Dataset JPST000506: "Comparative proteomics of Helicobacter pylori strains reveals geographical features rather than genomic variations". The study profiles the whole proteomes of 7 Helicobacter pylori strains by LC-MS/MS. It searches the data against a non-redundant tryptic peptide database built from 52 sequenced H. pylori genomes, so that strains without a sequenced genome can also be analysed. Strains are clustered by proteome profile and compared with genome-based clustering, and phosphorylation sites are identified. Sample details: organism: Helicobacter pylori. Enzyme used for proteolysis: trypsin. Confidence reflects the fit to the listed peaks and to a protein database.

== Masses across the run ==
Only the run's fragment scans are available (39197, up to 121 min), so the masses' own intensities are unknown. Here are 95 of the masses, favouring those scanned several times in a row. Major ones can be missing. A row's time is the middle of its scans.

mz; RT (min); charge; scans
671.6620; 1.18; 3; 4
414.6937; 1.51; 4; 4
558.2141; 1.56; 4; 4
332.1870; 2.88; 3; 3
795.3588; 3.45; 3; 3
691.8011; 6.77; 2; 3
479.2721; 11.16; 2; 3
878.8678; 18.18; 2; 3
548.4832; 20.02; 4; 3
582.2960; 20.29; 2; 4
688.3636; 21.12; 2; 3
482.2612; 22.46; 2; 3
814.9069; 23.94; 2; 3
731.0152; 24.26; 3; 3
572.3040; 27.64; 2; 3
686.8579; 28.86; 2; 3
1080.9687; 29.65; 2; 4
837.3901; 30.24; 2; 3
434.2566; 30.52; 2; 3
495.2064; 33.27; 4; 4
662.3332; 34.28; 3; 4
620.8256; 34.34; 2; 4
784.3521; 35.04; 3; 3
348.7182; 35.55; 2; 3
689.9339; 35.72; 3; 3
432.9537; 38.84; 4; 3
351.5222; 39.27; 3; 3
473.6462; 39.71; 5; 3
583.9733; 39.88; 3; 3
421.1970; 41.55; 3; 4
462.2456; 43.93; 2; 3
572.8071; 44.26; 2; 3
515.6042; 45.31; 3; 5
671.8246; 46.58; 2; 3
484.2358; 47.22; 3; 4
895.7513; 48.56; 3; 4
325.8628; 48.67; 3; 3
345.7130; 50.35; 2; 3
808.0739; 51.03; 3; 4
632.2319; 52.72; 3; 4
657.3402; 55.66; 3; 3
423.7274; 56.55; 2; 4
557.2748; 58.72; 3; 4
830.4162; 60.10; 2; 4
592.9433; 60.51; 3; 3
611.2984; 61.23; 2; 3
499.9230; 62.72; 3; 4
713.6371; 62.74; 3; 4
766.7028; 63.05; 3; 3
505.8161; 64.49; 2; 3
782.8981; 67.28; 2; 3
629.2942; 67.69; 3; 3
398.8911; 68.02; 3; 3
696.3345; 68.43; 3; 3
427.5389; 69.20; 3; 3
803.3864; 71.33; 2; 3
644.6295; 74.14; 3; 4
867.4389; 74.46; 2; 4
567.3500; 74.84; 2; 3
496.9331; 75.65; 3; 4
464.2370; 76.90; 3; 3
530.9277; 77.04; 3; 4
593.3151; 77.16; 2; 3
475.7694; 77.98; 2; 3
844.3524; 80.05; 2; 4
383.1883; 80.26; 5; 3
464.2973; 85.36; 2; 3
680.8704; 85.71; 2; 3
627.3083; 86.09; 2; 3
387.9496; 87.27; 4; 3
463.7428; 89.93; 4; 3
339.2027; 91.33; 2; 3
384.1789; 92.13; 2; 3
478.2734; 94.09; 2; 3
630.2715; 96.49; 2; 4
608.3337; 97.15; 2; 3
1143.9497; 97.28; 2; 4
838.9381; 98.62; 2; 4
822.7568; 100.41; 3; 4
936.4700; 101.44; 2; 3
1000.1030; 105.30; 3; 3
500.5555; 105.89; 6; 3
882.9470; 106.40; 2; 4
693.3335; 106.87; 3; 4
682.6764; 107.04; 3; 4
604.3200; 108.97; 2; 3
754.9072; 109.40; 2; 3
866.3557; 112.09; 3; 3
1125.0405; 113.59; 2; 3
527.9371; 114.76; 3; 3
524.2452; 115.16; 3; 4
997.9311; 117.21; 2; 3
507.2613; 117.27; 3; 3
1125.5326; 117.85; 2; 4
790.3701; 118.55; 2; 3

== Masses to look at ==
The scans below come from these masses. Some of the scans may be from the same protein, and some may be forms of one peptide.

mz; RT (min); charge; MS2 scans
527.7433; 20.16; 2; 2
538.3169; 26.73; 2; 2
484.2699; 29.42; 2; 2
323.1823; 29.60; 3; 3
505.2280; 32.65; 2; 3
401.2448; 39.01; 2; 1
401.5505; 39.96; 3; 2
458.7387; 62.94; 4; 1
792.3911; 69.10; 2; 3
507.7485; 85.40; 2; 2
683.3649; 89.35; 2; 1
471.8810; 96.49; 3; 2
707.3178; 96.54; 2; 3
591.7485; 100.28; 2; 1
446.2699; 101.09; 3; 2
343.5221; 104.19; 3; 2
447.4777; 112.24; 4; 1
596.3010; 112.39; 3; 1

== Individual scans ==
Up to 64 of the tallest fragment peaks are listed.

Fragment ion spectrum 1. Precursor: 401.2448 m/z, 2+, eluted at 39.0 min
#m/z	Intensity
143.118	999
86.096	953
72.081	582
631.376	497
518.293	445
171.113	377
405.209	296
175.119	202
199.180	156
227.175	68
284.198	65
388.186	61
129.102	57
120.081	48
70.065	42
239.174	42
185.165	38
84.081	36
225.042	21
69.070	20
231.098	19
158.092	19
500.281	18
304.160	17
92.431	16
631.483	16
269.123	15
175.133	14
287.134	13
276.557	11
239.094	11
Possible peptides:
1. AVILTER 0.99
Source protein: Methionine aminopeptidase (map, P56102)
Assignments:
* 72.081 = V immonium
* 86.096 = L/I immonium
* 143.118 = a2
* 158.092 = y1-17
* 171.113 = b2
* 175.119 = y1
* 199.180 = internal IL-28
* 227.175 = internal IL
* 231.098 = internal TE
* 284.198 = b3
* 287.134 = y2-17
* 304.160 = y2
* 388.186 = y3-17
* 405.209 = y3
* 500.281 = y4-18
* 518.293 = y4
* 631.376 = y5

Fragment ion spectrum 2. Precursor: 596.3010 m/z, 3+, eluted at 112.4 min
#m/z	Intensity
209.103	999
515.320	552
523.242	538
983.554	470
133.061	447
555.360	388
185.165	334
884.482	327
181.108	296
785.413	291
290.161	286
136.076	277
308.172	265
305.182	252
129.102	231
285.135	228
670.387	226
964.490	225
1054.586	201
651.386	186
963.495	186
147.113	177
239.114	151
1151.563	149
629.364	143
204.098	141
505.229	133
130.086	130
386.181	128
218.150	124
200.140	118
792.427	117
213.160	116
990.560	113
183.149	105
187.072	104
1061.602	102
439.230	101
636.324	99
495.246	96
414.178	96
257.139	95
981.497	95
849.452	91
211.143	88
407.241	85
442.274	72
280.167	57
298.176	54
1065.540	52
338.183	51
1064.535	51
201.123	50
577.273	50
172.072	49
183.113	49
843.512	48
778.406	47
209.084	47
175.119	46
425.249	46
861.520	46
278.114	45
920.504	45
Possible peptides:
1. HFTHLSTGNYNPLSAK 0.99
Source protein: Polyphosphate kinase (ppk, A0AB74KKS7)
Assignments:
* 129.102 = y1-18
* 130.086 = y1-17
* 136.076 = Y immonium
* 147.113 = y1
* 200.140 = y2-18
* 201.123 = y2-17
* 218.150 = y2
* 257.139 = a2
* 280.167 = internal PLS-18
* 285.135 = b2
* 298.176 = internal PLS
* 305.182 = y3
* 338.183 = internal HLS
* 386.181 = b3
* 439.230 = internal THLS
* 495.246 = a4
* 505.229 = b4-18
* 515.320 = y5
* 523.242 = b4
* 629.364 = y6
* 636.324 = b5
* 792.427 = y7
* 963.495 = y9
* 964.490 = y9 isotope
* 1064.535 = y10
* 1065.540 = y10 isotope
* 1151.563 = y11

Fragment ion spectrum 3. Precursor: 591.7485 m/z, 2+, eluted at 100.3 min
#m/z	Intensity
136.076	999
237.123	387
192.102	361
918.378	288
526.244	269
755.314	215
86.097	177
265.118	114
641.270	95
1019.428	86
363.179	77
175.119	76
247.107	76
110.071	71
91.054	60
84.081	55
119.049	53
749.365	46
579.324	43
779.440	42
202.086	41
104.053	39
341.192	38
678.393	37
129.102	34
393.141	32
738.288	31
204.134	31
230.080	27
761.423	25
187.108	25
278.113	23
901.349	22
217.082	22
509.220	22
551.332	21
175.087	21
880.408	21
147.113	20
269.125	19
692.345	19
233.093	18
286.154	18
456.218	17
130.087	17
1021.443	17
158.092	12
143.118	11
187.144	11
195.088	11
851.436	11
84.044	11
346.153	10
Possible peptides:
1. YTYNDYGMR 0.99
Source protein: Uncharacterized protein (BIZ48_00040, A0A086RS75)
Assignments:
* 104.053 = M immonium
* 136.076 = Y immonium
* 158.092 = y1-17
* 175.119 = y1
* 237.123 = a2
* 247.107 = b2-18
* 265.118 = b2
* 278.113 = internal YN
* 346.153 = y3-17
* 363.179 = y3
* 393.141 = internal YND
* 509.220 = y4-17
* 526.244 = y4
* 641.270 = y5
* 738.288 = y6-17
* 755.314 = y6
* 901.349 = y7-17
* 918.378 = y7
* 1019.428 = y8

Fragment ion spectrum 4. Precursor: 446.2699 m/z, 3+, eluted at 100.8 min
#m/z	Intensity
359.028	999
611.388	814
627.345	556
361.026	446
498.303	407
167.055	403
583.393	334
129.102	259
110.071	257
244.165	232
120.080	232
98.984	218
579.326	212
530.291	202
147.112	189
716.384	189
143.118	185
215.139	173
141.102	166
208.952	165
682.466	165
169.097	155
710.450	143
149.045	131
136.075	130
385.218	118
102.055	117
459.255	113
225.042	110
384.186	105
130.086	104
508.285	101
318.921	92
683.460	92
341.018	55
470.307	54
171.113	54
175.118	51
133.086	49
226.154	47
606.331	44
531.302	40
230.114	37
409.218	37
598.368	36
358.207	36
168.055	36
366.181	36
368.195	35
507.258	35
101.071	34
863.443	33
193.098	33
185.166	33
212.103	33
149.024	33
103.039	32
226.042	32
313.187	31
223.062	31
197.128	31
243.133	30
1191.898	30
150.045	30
Possible peptides:
1. RVELLVPATNPK 0.99
Source protein: Polyphosphate kinase (ppk, A0AB74KKS7)
Assignments:
* 102.055 = E immonium
* 120.080 = b2-17^2
* 129.102 = y1-18
* 130.086 = y1-17
* 147.112 = y1
* 226.154 = y2-18
* 244.165 = y2
* 358.207 = y3
* 368.195 = b3-17
* 384.186 = internal PATN
* 385.218 = b3
* 459.255 = y4
* 470.307 = a4
* 498.303 = b4
* 530.291 = y5
* 583.393 = a5
* 611.388 = b5
* 627.345 = y6
* 710.450 = b6

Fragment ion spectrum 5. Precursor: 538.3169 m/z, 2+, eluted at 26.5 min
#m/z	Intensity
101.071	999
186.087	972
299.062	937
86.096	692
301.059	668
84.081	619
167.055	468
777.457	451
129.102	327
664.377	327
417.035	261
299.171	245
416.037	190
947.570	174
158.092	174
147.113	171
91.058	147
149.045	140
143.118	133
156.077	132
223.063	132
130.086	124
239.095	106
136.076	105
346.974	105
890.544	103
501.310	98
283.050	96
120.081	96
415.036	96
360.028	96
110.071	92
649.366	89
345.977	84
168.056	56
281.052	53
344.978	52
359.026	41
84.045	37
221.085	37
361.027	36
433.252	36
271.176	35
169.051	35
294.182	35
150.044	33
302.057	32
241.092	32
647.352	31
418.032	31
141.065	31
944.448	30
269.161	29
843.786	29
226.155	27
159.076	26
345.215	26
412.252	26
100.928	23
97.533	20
Possible peptides:
1. [+57.0215]-AGIIYRPTK 0.80
Source protein: Outer membrane beta-barrel protein HofC (EC574_07940, A0A438TN65), if the peptide is right
Assignments:
* 84.081 = K-17 immonium
* 86.096 = L/I immonium
* 101.071 = a1
* 129.102 = y1-18
* 130.086 = y1-17
* 136.076 = Y immonium
* 147.113 = y1
* 158.092 = a2
* 186.087 = b2
* 271.176 = a3
* 299.171 = b3
* 345.215 = y3
* 412.252 = b4
* 433.252 = internal IYR
* 501.310 = y4
* 647.352 = y5-17
* 664.377 = y5
* 777.457 = y6
* 890.544 = y7
* 947.570 = y8

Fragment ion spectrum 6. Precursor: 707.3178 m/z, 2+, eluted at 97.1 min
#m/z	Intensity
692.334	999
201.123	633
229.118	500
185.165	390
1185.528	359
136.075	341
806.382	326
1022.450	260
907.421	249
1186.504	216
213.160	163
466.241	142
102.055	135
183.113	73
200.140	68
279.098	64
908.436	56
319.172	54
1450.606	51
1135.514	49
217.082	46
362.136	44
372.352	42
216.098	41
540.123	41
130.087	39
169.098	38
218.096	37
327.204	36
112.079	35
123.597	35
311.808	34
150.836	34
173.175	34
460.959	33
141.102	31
Possible peptides:
1. VEYDTNPEFSGR 0.99
Source protein: a variant or close relative of Outer membrane beta-barrel protein HofC (EC574_07940, A0A438TN65)
Assignments:
* 102.055 = E immonium
* 136.075 = Y immonium
* 201.123 = a2
* 216.098 = internal TN
* 217.082 = internal DT
* 229.118 = b2
* 279.098 = internal YD
* 319.172 = y3
* 466.241 = y4
* 692.334 = y6
* 806.382 = y7
* 907.421 = y8
* 1022.450 = y9
* 1185.528 = y10

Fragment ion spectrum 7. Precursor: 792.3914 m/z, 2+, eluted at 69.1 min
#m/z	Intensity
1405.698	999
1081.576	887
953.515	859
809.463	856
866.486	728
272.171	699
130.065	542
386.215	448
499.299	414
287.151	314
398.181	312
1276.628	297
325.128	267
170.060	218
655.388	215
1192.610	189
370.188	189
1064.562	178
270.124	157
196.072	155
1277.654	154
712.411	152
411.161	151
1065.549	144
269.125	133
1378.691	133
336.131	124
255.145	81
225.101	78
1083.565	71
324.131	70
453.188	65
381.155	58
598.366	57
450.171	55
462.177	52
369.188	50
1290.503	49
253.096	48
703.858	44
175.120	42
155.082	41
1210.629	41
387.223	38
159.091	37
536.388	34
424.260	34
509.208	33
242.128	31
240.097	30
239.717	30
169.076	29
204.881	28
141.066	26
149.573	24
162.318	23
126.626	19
Possible peptides:
1. M[+15.9949]WQQQGPGGVINPR 0.98
Source protein: a variant or close relative of Outer membrane beta-barrel protein HofC (EC574_07940, A0A438TN65)
Assignments:
* 159.091 = W immonium
* 175.120 = y1
* 255.145 = y2-17
* 269.125 = internal GPGG
* 270.124 = b2-64
* 272.171 = y2
* 369.188 = y3-17
* 386.215 = y3
* 398.181 = b3-64
* 462.177 = b3
* 499.299 = y4
* 598.366 = y5
* 655.388 = y6
* 712.411 = y7
* 809.463 = y8
* 866.486 = y9

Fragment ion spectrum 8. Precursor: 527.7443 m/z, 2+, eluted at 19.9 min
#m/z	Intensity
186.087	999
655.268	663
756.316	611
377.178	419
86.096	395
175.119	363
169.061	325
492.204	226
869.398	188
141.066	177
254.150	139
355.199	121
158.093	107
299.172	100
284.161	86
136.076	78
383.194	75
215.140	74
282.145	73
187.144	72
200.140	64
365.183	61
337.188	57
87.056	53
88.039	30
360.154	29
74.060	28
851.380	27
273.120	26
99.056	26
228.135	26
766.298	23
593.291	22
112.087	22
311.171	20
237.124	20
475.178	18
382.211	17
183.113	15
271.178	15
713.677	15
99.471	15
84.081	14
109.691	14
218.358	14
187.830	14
Possible peptides:
1. ANLTYDSDR 0.99
Source protein: Outer membrane beta-barrel protein HofC (EC574_07940, A0A438TN65)
Assignments:
* 74.060 = T immonium
* 86.096 = L/I immonium
* 87.056 = N immonium
* 88.039 = D immonium
* 112.087 = R-17 immonium
* 136.076 = Y immonium
* 158.093 = a2
* 169.061 = b2-17
* 175.119 = y1
* 186.087 = b2
* 187.144 = internal LT-28
* 200.140 = internal NL-28
* 215.140 = internal LT
* 228.135 = internal NL
* 271.178 = a3
* 273.120 = y2-17
* 282.145 = b3-17
* 299.172 = b3
* 360.154 = y3-17
* 377.178 = y3
* 382.211 = b4-18
* 383.194 = b4-17
* 475.178 = y4-17
* 492.204 = y4
* 655.268 = y5
* 756.316 = y6
* 869.398 = y7

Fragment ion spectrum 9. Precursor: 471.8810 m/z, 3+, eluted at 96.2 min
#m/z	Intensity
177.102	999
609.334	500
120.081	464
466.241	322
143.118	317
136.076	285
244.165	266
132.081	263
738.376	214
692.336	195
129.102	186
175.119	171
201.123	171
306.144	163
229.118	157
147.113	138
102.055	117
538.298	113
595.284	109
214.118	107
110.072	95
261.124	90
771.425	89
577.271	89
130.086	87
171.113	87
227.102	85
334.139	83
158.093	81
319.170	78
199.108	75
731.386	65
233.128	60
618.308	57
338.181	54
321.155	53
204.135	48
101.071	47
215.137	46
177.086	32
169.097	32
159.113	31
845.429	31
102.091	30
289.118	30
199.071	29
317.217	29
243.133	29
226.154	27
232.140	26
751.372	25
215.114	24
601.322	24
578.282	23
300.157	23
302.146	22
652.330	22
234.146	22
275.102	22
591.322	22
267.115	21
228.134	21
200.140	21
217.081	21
Same neutral mass as scan 6, at another charge. Shared peaks include that scan's b2, y3, y4 and y6.
Possible peptides:
1. VEYDTNPEFSGR 0.99
Source protein: a variant or close relative of Outer membrane beta-barrel protein HofC (EC574_07940, A0A438TN65)
Assignments:
* 102.055 = E immonium
* 120.081 = F immonium
* 136.076 = Y immonium
* 158.093 = y1-17
* 175.119 = y1
* 201.123 = a2
* 215.114 = y2-17
* 229.118 = b2
* 232.140 = y2
* 302.146 = y3-17
* 319.170 = y3
* 466.241 = y4
* 577.271 = y5-18
* 595.284 = y5
* 692.336 = y6

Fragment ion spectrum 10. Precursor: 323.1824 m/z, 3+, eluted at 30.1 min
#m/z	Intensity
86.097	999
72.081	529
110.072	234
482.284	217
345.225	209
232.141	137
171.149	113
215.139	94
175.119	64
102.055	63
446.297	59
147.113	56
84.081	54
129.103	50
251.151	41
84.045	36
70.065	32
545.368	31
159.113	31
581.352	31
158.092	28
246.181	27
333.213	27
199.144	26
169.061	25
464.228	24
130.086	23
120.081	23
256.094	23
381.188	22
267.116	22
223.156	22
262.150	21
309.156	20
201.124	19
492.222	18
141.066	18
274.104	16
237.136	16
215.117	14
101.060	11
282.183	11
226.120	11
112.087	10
Possible peptides:
1. LEGSVHLGR 0.99
Source protein: Outer membrane beta-barrel protein HofC (EC574_07940, A0A438TN65)
Assignments:
* 72.081 = V immonium
* 84.045 = E-18 immonium
* 86.097 = L/I immonium
* 102.055 = E immonium
* 110.072 = H immonium
* 112.087 = R-17 immonium
* 158.092 = y1-17
* 175.119 = y1
* 215.117 = y2-17
* 215.139 = a2
* 223.156 = internal HL-28
* 232.141 = y2
* 237.136 = internal VH
* 251.151 = internal HL
* 256.094 = internal EGS-18
* 274.104 = internal EGS
* 345.225 = y3
* 381.188 = internal GSVH
* 482.284 = y4
* 581.352 = y5

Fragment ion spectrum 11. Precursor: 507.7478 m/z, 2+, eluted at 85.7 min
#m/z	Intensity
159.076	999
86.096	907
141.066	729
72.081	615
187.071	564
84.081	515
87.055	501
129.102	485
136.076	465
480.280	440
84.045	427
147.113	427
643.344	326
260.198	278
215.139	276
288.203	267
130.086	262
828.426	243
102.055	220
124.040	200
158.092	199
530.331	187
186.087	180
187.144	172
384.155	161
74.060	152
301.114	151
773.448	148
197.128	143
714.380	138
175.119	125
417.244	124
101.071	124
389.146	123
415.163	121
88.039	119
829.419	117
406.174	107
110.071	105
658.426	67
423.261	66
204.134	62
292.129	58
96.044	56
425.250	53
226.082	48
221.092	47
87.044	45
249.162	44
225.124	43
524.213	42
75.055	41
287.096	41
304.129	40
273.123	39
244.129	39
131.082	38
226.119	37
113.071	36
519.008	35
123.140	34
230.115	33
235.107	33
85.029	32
Possible peptides:
1. GENAYGYLK 0.99
Source protein: Peptide chain release factor 2 (prfB, P55999)
Assignments:
* 84.045 = E-18 immonium
* 84.081 = K-17 immonium
* 86.096 = L/I immonium
* 87.055 = N immonium
* 102.055 = E immonium
* 129.102 = y1-18
* 130.086 = y1-17
* 136.076 = Y immonium
* 147.113 = y1
* 158.092 = internal NA-28
* 159.076 = a2
* 186.087 = internal NA
* 187.071 = b2
* 221.092 = internal YG
* 235.107 = internal AY
* 260.198 = y2
* 292.129 = internal AYG
* 301.114 = b3
* 384.155 = internal YGY
* 406.174 = internal NAYG
* 423.261 = y3
* 480.280 = y4
* 643.344 = y5
* 714.380 = y6
* 828.426 = y7

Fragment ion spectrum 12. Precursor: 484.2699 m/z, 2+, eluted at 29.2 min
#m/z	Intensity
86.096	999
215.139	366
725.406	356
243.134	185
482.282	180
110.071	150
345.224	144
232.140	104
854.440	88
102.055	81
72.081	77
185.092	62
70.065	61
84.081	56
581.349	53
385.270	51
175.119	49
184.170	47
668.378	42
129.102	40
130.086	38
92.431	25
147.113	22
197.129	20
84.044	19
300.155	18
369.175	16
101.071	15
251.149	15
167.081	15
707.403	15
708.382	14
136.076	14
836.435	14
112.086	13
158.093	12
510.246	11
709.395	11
The same neutral mass as scan 10, in a different charge state. Shared peaks include that scan's y1, y2, y3, y4 and y5.
Possible peptides:
1. LEGSVHLGR 0.99
Source protein: Outer membrane beta-barrel protein HofC (EC574_07940, A0A438TN65)
Assignments:
* 72.081 = V immonium
* 84.044 = E-18 immonium
* 86.096 = L/I immonium
* 102.055 = E immonium
* 110.071 = H immonium
* 112.086 = R-17 immonium
* 158.093 = y1-17
* 175.119 = y1
* 215.139 = a2
* 232.140 = y2
* 243.134 = b2
* 251.149 = internal HL
* 300.155 = b3
* 345.224 = y3
* 369.175 = b4-18
* 482.282 = y4
* 581.349 = y5
* 668.378 = y6
* 708.382 = y7-17
* 725.406 = y7
* 836.435 = y8-18
* 854.440 = y8

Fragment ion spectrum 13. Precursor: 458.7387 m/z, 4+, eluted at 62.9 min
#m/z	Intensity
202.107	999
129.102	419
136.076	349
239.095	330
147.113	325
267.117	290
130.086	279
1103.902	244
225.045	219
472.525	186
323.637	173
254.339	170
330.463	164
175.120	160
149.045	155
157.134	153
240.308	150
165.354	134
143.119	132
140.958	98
Possible peptides: no confident match

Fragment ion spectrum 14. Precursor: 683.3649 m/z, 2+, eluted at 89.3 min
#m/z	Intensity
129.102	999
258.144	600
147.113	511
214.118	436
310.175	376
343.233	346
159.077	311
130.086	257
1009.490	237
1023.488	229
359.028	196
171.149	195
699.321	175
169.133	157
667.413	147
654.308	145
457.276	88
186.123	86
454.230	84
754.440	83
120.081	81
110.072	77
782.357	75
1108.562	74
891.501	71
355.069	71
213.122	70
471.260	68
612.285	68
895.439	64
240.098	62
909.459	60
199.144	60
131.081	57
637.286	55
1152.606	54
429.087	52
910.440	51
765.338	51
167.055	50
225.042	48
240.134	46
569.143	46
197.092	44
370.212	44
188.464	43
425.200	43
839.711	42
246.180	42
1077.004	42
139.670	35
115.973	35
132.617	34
Possible peptides:
1. [+57.0215]-VGFNHSPINPVK 0.65
Source protein: Outer membrane beta-barrel protein HofC (EC574_07940, A0A438TN65), if the peptide is right
Assignments:
* 110.072 = H immonium
* 120.081 = F immonium
* 129.102 = a1
* 130.086 = y1-17
* 147.113 = y1
* 186.123 = a2
* 214.118 = b2
* 246.180 = y2
* 343.233 = y3
* 457.276 = y4
* 612.285 = b5
* 667.413 = y6
* 699.321 = b6
* 754.440 = y7
* 891.501 = y8
* 909.459 = b8
* 1023.488 = b9
* 1152.606 = y10

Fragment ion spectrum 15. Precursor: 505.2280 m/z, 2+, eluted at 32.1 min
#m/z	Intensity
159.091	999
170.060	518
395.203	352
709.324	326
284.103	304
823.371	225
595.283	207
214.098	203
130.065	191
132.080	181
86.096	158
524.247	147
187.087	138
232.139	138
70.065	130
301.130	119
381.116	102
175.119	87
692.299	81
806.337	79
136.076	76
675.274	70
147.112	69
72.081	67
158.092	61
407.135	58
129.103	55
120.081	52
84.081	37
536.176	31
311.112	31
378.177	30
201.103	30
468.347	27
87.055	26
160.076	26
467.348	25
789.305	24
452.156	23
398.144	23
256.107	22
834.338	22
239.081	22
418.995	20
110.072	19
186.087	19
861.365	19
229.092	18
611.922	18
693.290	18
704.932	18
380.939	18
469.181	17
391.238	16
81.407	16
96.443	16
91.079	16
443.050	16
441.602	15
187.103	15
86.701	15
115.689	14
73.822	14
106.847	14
Possible peptides:
1. WNNAEYGR 0.99
Source protein: Outer membrane beta-barrel protein HofC (EC574_07940, A0A438TN65)
Assignments:
* 87.055 = N immonium
* 136.076 = Y immonium
* 158.092 = y1-17
* 159.091 = W immonium
* 175.119 = y1
* 186.087 = internal NA
* 229.092 = internal NN
* 232.139 = y2
* 284.103 = b2-17
* 301.130 = b2
* 378.177 = y3-17
* 395.203 = y3
* 398.144 = b3-17
* 469.181 = b4-17
* 524.247 = y4
* 595.283 = y5
* 692.299 = y6-17
* 709.324 = y6
* 806.337 = y7-17
* 823.371 = y7

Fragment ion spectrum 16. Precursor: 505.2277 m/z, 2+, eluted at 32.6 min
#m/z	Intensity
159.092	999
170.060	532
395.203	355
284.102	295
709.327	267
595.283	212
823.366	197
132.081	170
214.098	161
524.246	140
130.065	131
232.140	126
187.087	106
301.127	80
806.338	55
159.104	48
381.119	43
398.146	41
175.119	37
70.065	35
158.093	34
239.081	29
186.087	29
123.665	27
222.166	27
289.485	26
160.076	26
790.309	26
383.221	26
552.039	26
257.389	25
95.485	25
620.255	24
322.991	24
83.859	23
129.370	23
Same precursor as scan 15. Recurring here: that scan's b2, y1, y2, y3, y4, y5, y6 and y7.
Possible peptides:
1. WNNAEYGR 0.99
Source protein: Outer membrane beta-barrel protein HofC (EC574_07940, A0A438TN65)
Assignments:
* 158.093 = y1-17
* 159.092 = W immonium
* 175.119 = y1
* 186.087 = internal NA
* 232.140 = y2
* 284.102 = b2-17
* 301.127 = b2
* 395.203 = y3
* 398.146 = b3-17
* 524.246 = y4
* 595.283 = y5
* 709.327 = y6
* 806.338 = y7-17
* 823.366 = y7

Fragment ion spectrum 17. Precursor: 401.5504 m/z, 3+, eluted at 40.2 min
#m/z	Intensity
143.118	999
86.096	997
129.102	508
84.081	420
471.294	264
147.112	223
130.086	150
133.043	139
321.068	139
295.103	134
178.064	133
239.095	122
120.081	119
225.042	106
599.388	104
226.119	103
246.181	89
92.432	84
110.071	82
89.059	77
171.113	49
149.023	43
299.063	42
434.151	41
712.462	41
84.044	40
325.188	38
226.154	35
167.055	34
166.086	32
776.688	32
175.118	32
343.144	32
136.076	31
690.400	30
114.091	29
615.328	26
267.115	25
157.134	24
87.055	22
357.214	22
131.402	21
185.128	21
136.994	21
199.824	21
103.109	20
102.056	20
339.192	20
Possible peptides:
1. GIC[+57.0215]C[+57.0215]LKPQVK 0.99
Source protein: Polyphosphate kinase (ppk, A0AB74KKS7)
Assignments:
* 84.044 = Q-17 immonium
* 84.081 = K-17 immonium
* 86.096 = L/I immonium
* 129.102 = y1-18
* 130.086 = y1-17
* 133.043 = C(cam) immonium
* 143.118 = a2
* 147.112 = y1
* 171.113 = b2
* 226.119 = internal PQ
* 226.154 = internal KP
* 246.181 = y2
* 321.068 = internal C[+57.0215]C[+57.0215]
* 325.188 = internal PQV
* 357.214 = y3-17
* 434.151 = internal IC[+57.0215]C[+57.0215]
* 471.294 = y4
* 599.388 = y5

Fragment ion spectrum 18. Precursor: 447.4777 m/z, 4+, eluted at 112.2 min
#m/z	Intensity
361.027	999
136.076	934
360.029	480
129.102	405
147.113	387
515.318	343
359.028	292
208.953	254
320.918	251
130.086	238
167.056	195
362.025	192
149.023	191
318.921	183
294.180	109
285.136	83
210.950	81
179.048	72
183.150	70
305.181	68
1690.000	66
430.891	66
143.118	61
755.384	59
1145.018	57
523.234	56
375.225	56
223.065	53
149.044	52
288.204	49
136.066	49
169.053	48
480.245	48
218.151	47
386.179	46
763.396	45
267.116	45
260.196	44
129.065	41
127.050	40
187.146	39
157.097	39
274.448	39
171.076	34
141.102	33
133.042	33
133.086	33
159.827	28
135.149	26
The same neutral mass as scan 2, in a different charge state and at about the same time. Shared peaks include that scan's b2, b3, b4, y1, y2, y3 and y5.
Possible peptides:
1. HFTHLSTGNYNPLSAK 0.90
Source protein: Polyphosphate kinase (ppk, A0AB74KKS7)
Assignments:
* 129.102 = y1-18
* 130.086 = y1-17
* 136.076 = Y immonium
* 147.113 = y1
* 218.151 = y2
* 285.136 = b2
* 305.181 = y3
* 386.179 = b3
* 515.318 = y5
* 523.234 = b4

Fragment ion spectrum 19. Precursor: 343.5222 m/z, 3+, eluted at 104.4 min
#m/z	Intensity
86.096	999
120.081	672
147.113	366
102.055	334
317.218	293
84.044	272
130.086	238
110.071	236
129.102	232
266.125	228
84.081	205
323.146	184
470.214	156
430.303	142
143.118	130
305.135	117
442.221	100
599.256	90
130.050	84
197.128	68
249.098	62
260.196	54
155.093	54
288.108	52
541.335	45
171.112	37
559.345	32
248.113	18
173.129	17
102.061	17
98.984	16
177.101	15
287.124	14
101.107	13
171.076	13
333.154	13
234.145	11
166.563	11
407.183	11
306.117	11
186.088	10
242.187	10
Possible peptides:
1. HQGFEIGLK 0.99
Source protein: Uncharacterized protein (BIZ48_00040, A0A086RS75)
Assignments:
* 84.044 = E-18 immonium
* 84.081 = K-17 immonium
* 86.096 = L/I immonium
* 101.107 = K immonium
* 102.055 = E immonium
* 110.071 = H immonium
* 120.081 = F immonium
* 129.102 = y1-18
* 130.086 = y1-17
* 143.118 = internal IG-28
* 147.113 = y1
* 171.112 = internal IG
* 186.088 = internal QG
* 242.187 = y2-18
* 248.113 = b2-18
* 249.098 = b2-17
* 260.196 = y2
* 266.125 = b2
* 305.135 = b3-18
* 306.117 = b3-17
* 317.218 = y3
* 323.146 = b3
* 333.154 = internal QGF
* 430.303 = y4
* 442.221 = a4
* 470.214 = b4
* 541.335 = y5-18
* 559.345 = y5
* 599.256 = b5

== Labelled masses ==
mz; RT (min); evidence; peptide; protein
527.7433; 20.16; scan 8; ANLTYDSDR; Outer membrane beta-barrel protein HofC (A0A438TN65)
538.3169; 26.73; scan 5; [+57.0215]-AGIIYRPTK (uncertain); Outer membrane beta-barrel protein HofC (A0A438TN65), if the peptide is right
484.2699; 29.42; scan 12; LEGSVHLGR; Outer membrane beta-barrel protein HofC (A0A438TN65)
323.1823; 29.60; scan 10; LEGSVHLGR; Outer membrane beta-barrel protein HofC (A0A438TN65)
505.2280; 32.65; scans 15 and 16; WNNAEYGR; Outer membrane beta-barrel protein HofC (A0A438TN65)
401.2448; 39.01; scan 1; AVILTER; map
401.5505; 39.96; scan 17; GIC[+57.0215]C[+57.0215]LKPQVK; ppk
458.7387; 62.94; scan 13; not assigned; -
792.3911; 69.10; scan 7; M[+15.9949]WQQQGPGGVINPR; a variant or close relative of Outer membrane beta-barrel protein HofC (A0A438TN65)
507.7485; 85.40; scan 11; GENAYGYLK; prfB
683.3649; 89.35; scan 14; [+57.0215]-VGFNHSPINPVK (uncertain); Outer membrane beta-barrel protein HofC (A0A438TN65), if the peptide is right
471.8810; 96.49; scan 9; VEYDTNPEFSGR; a variant or close relative of Outer membrane beta-barrel protein HofC (A0A438TN65)
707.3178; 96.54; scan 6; VEYDTNPEFSGR; a variant or close relative of Outer membrane beta-barrel protein HofC (A0A438TN65)
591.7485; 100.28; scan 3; YTYNDYGMR; Uncharacterized protein (A0A086RS75)
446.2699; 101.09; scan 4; RVELLVPATNPK; ppk
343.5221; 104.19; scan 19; HQGFEIGLK; Uncharacterized protein (A0A086RS75)
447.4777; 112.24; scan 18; HFTHLSTGNYNPLSAK; ppk
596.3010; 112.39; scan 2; HFTHLSTGNYNPLSAK; ppk

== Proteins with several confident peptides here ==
- Scans 2, 4, 17 and 18: 3 peptides of Polyphosphate kinase (ppk, A0AB74KKS7). These scans cover residues 447-462, 559-568 and 612-623 of its 675 residues.
- Scans 3 and 19: 2 peptides of Uncharacterized protein (BIZ48_00040, A0A086RS75). These scans cover residues 147-155 and 238-246 of its 286 residues.
- Scans 6, 7, 8, 9, 10, 12, 15 and 16: 5 peptides of Outer membrane beta-barrel protein HofC (EC574_07940, A0A438TN65) or of its close relatives. Scans 5 and 14 may belong here too.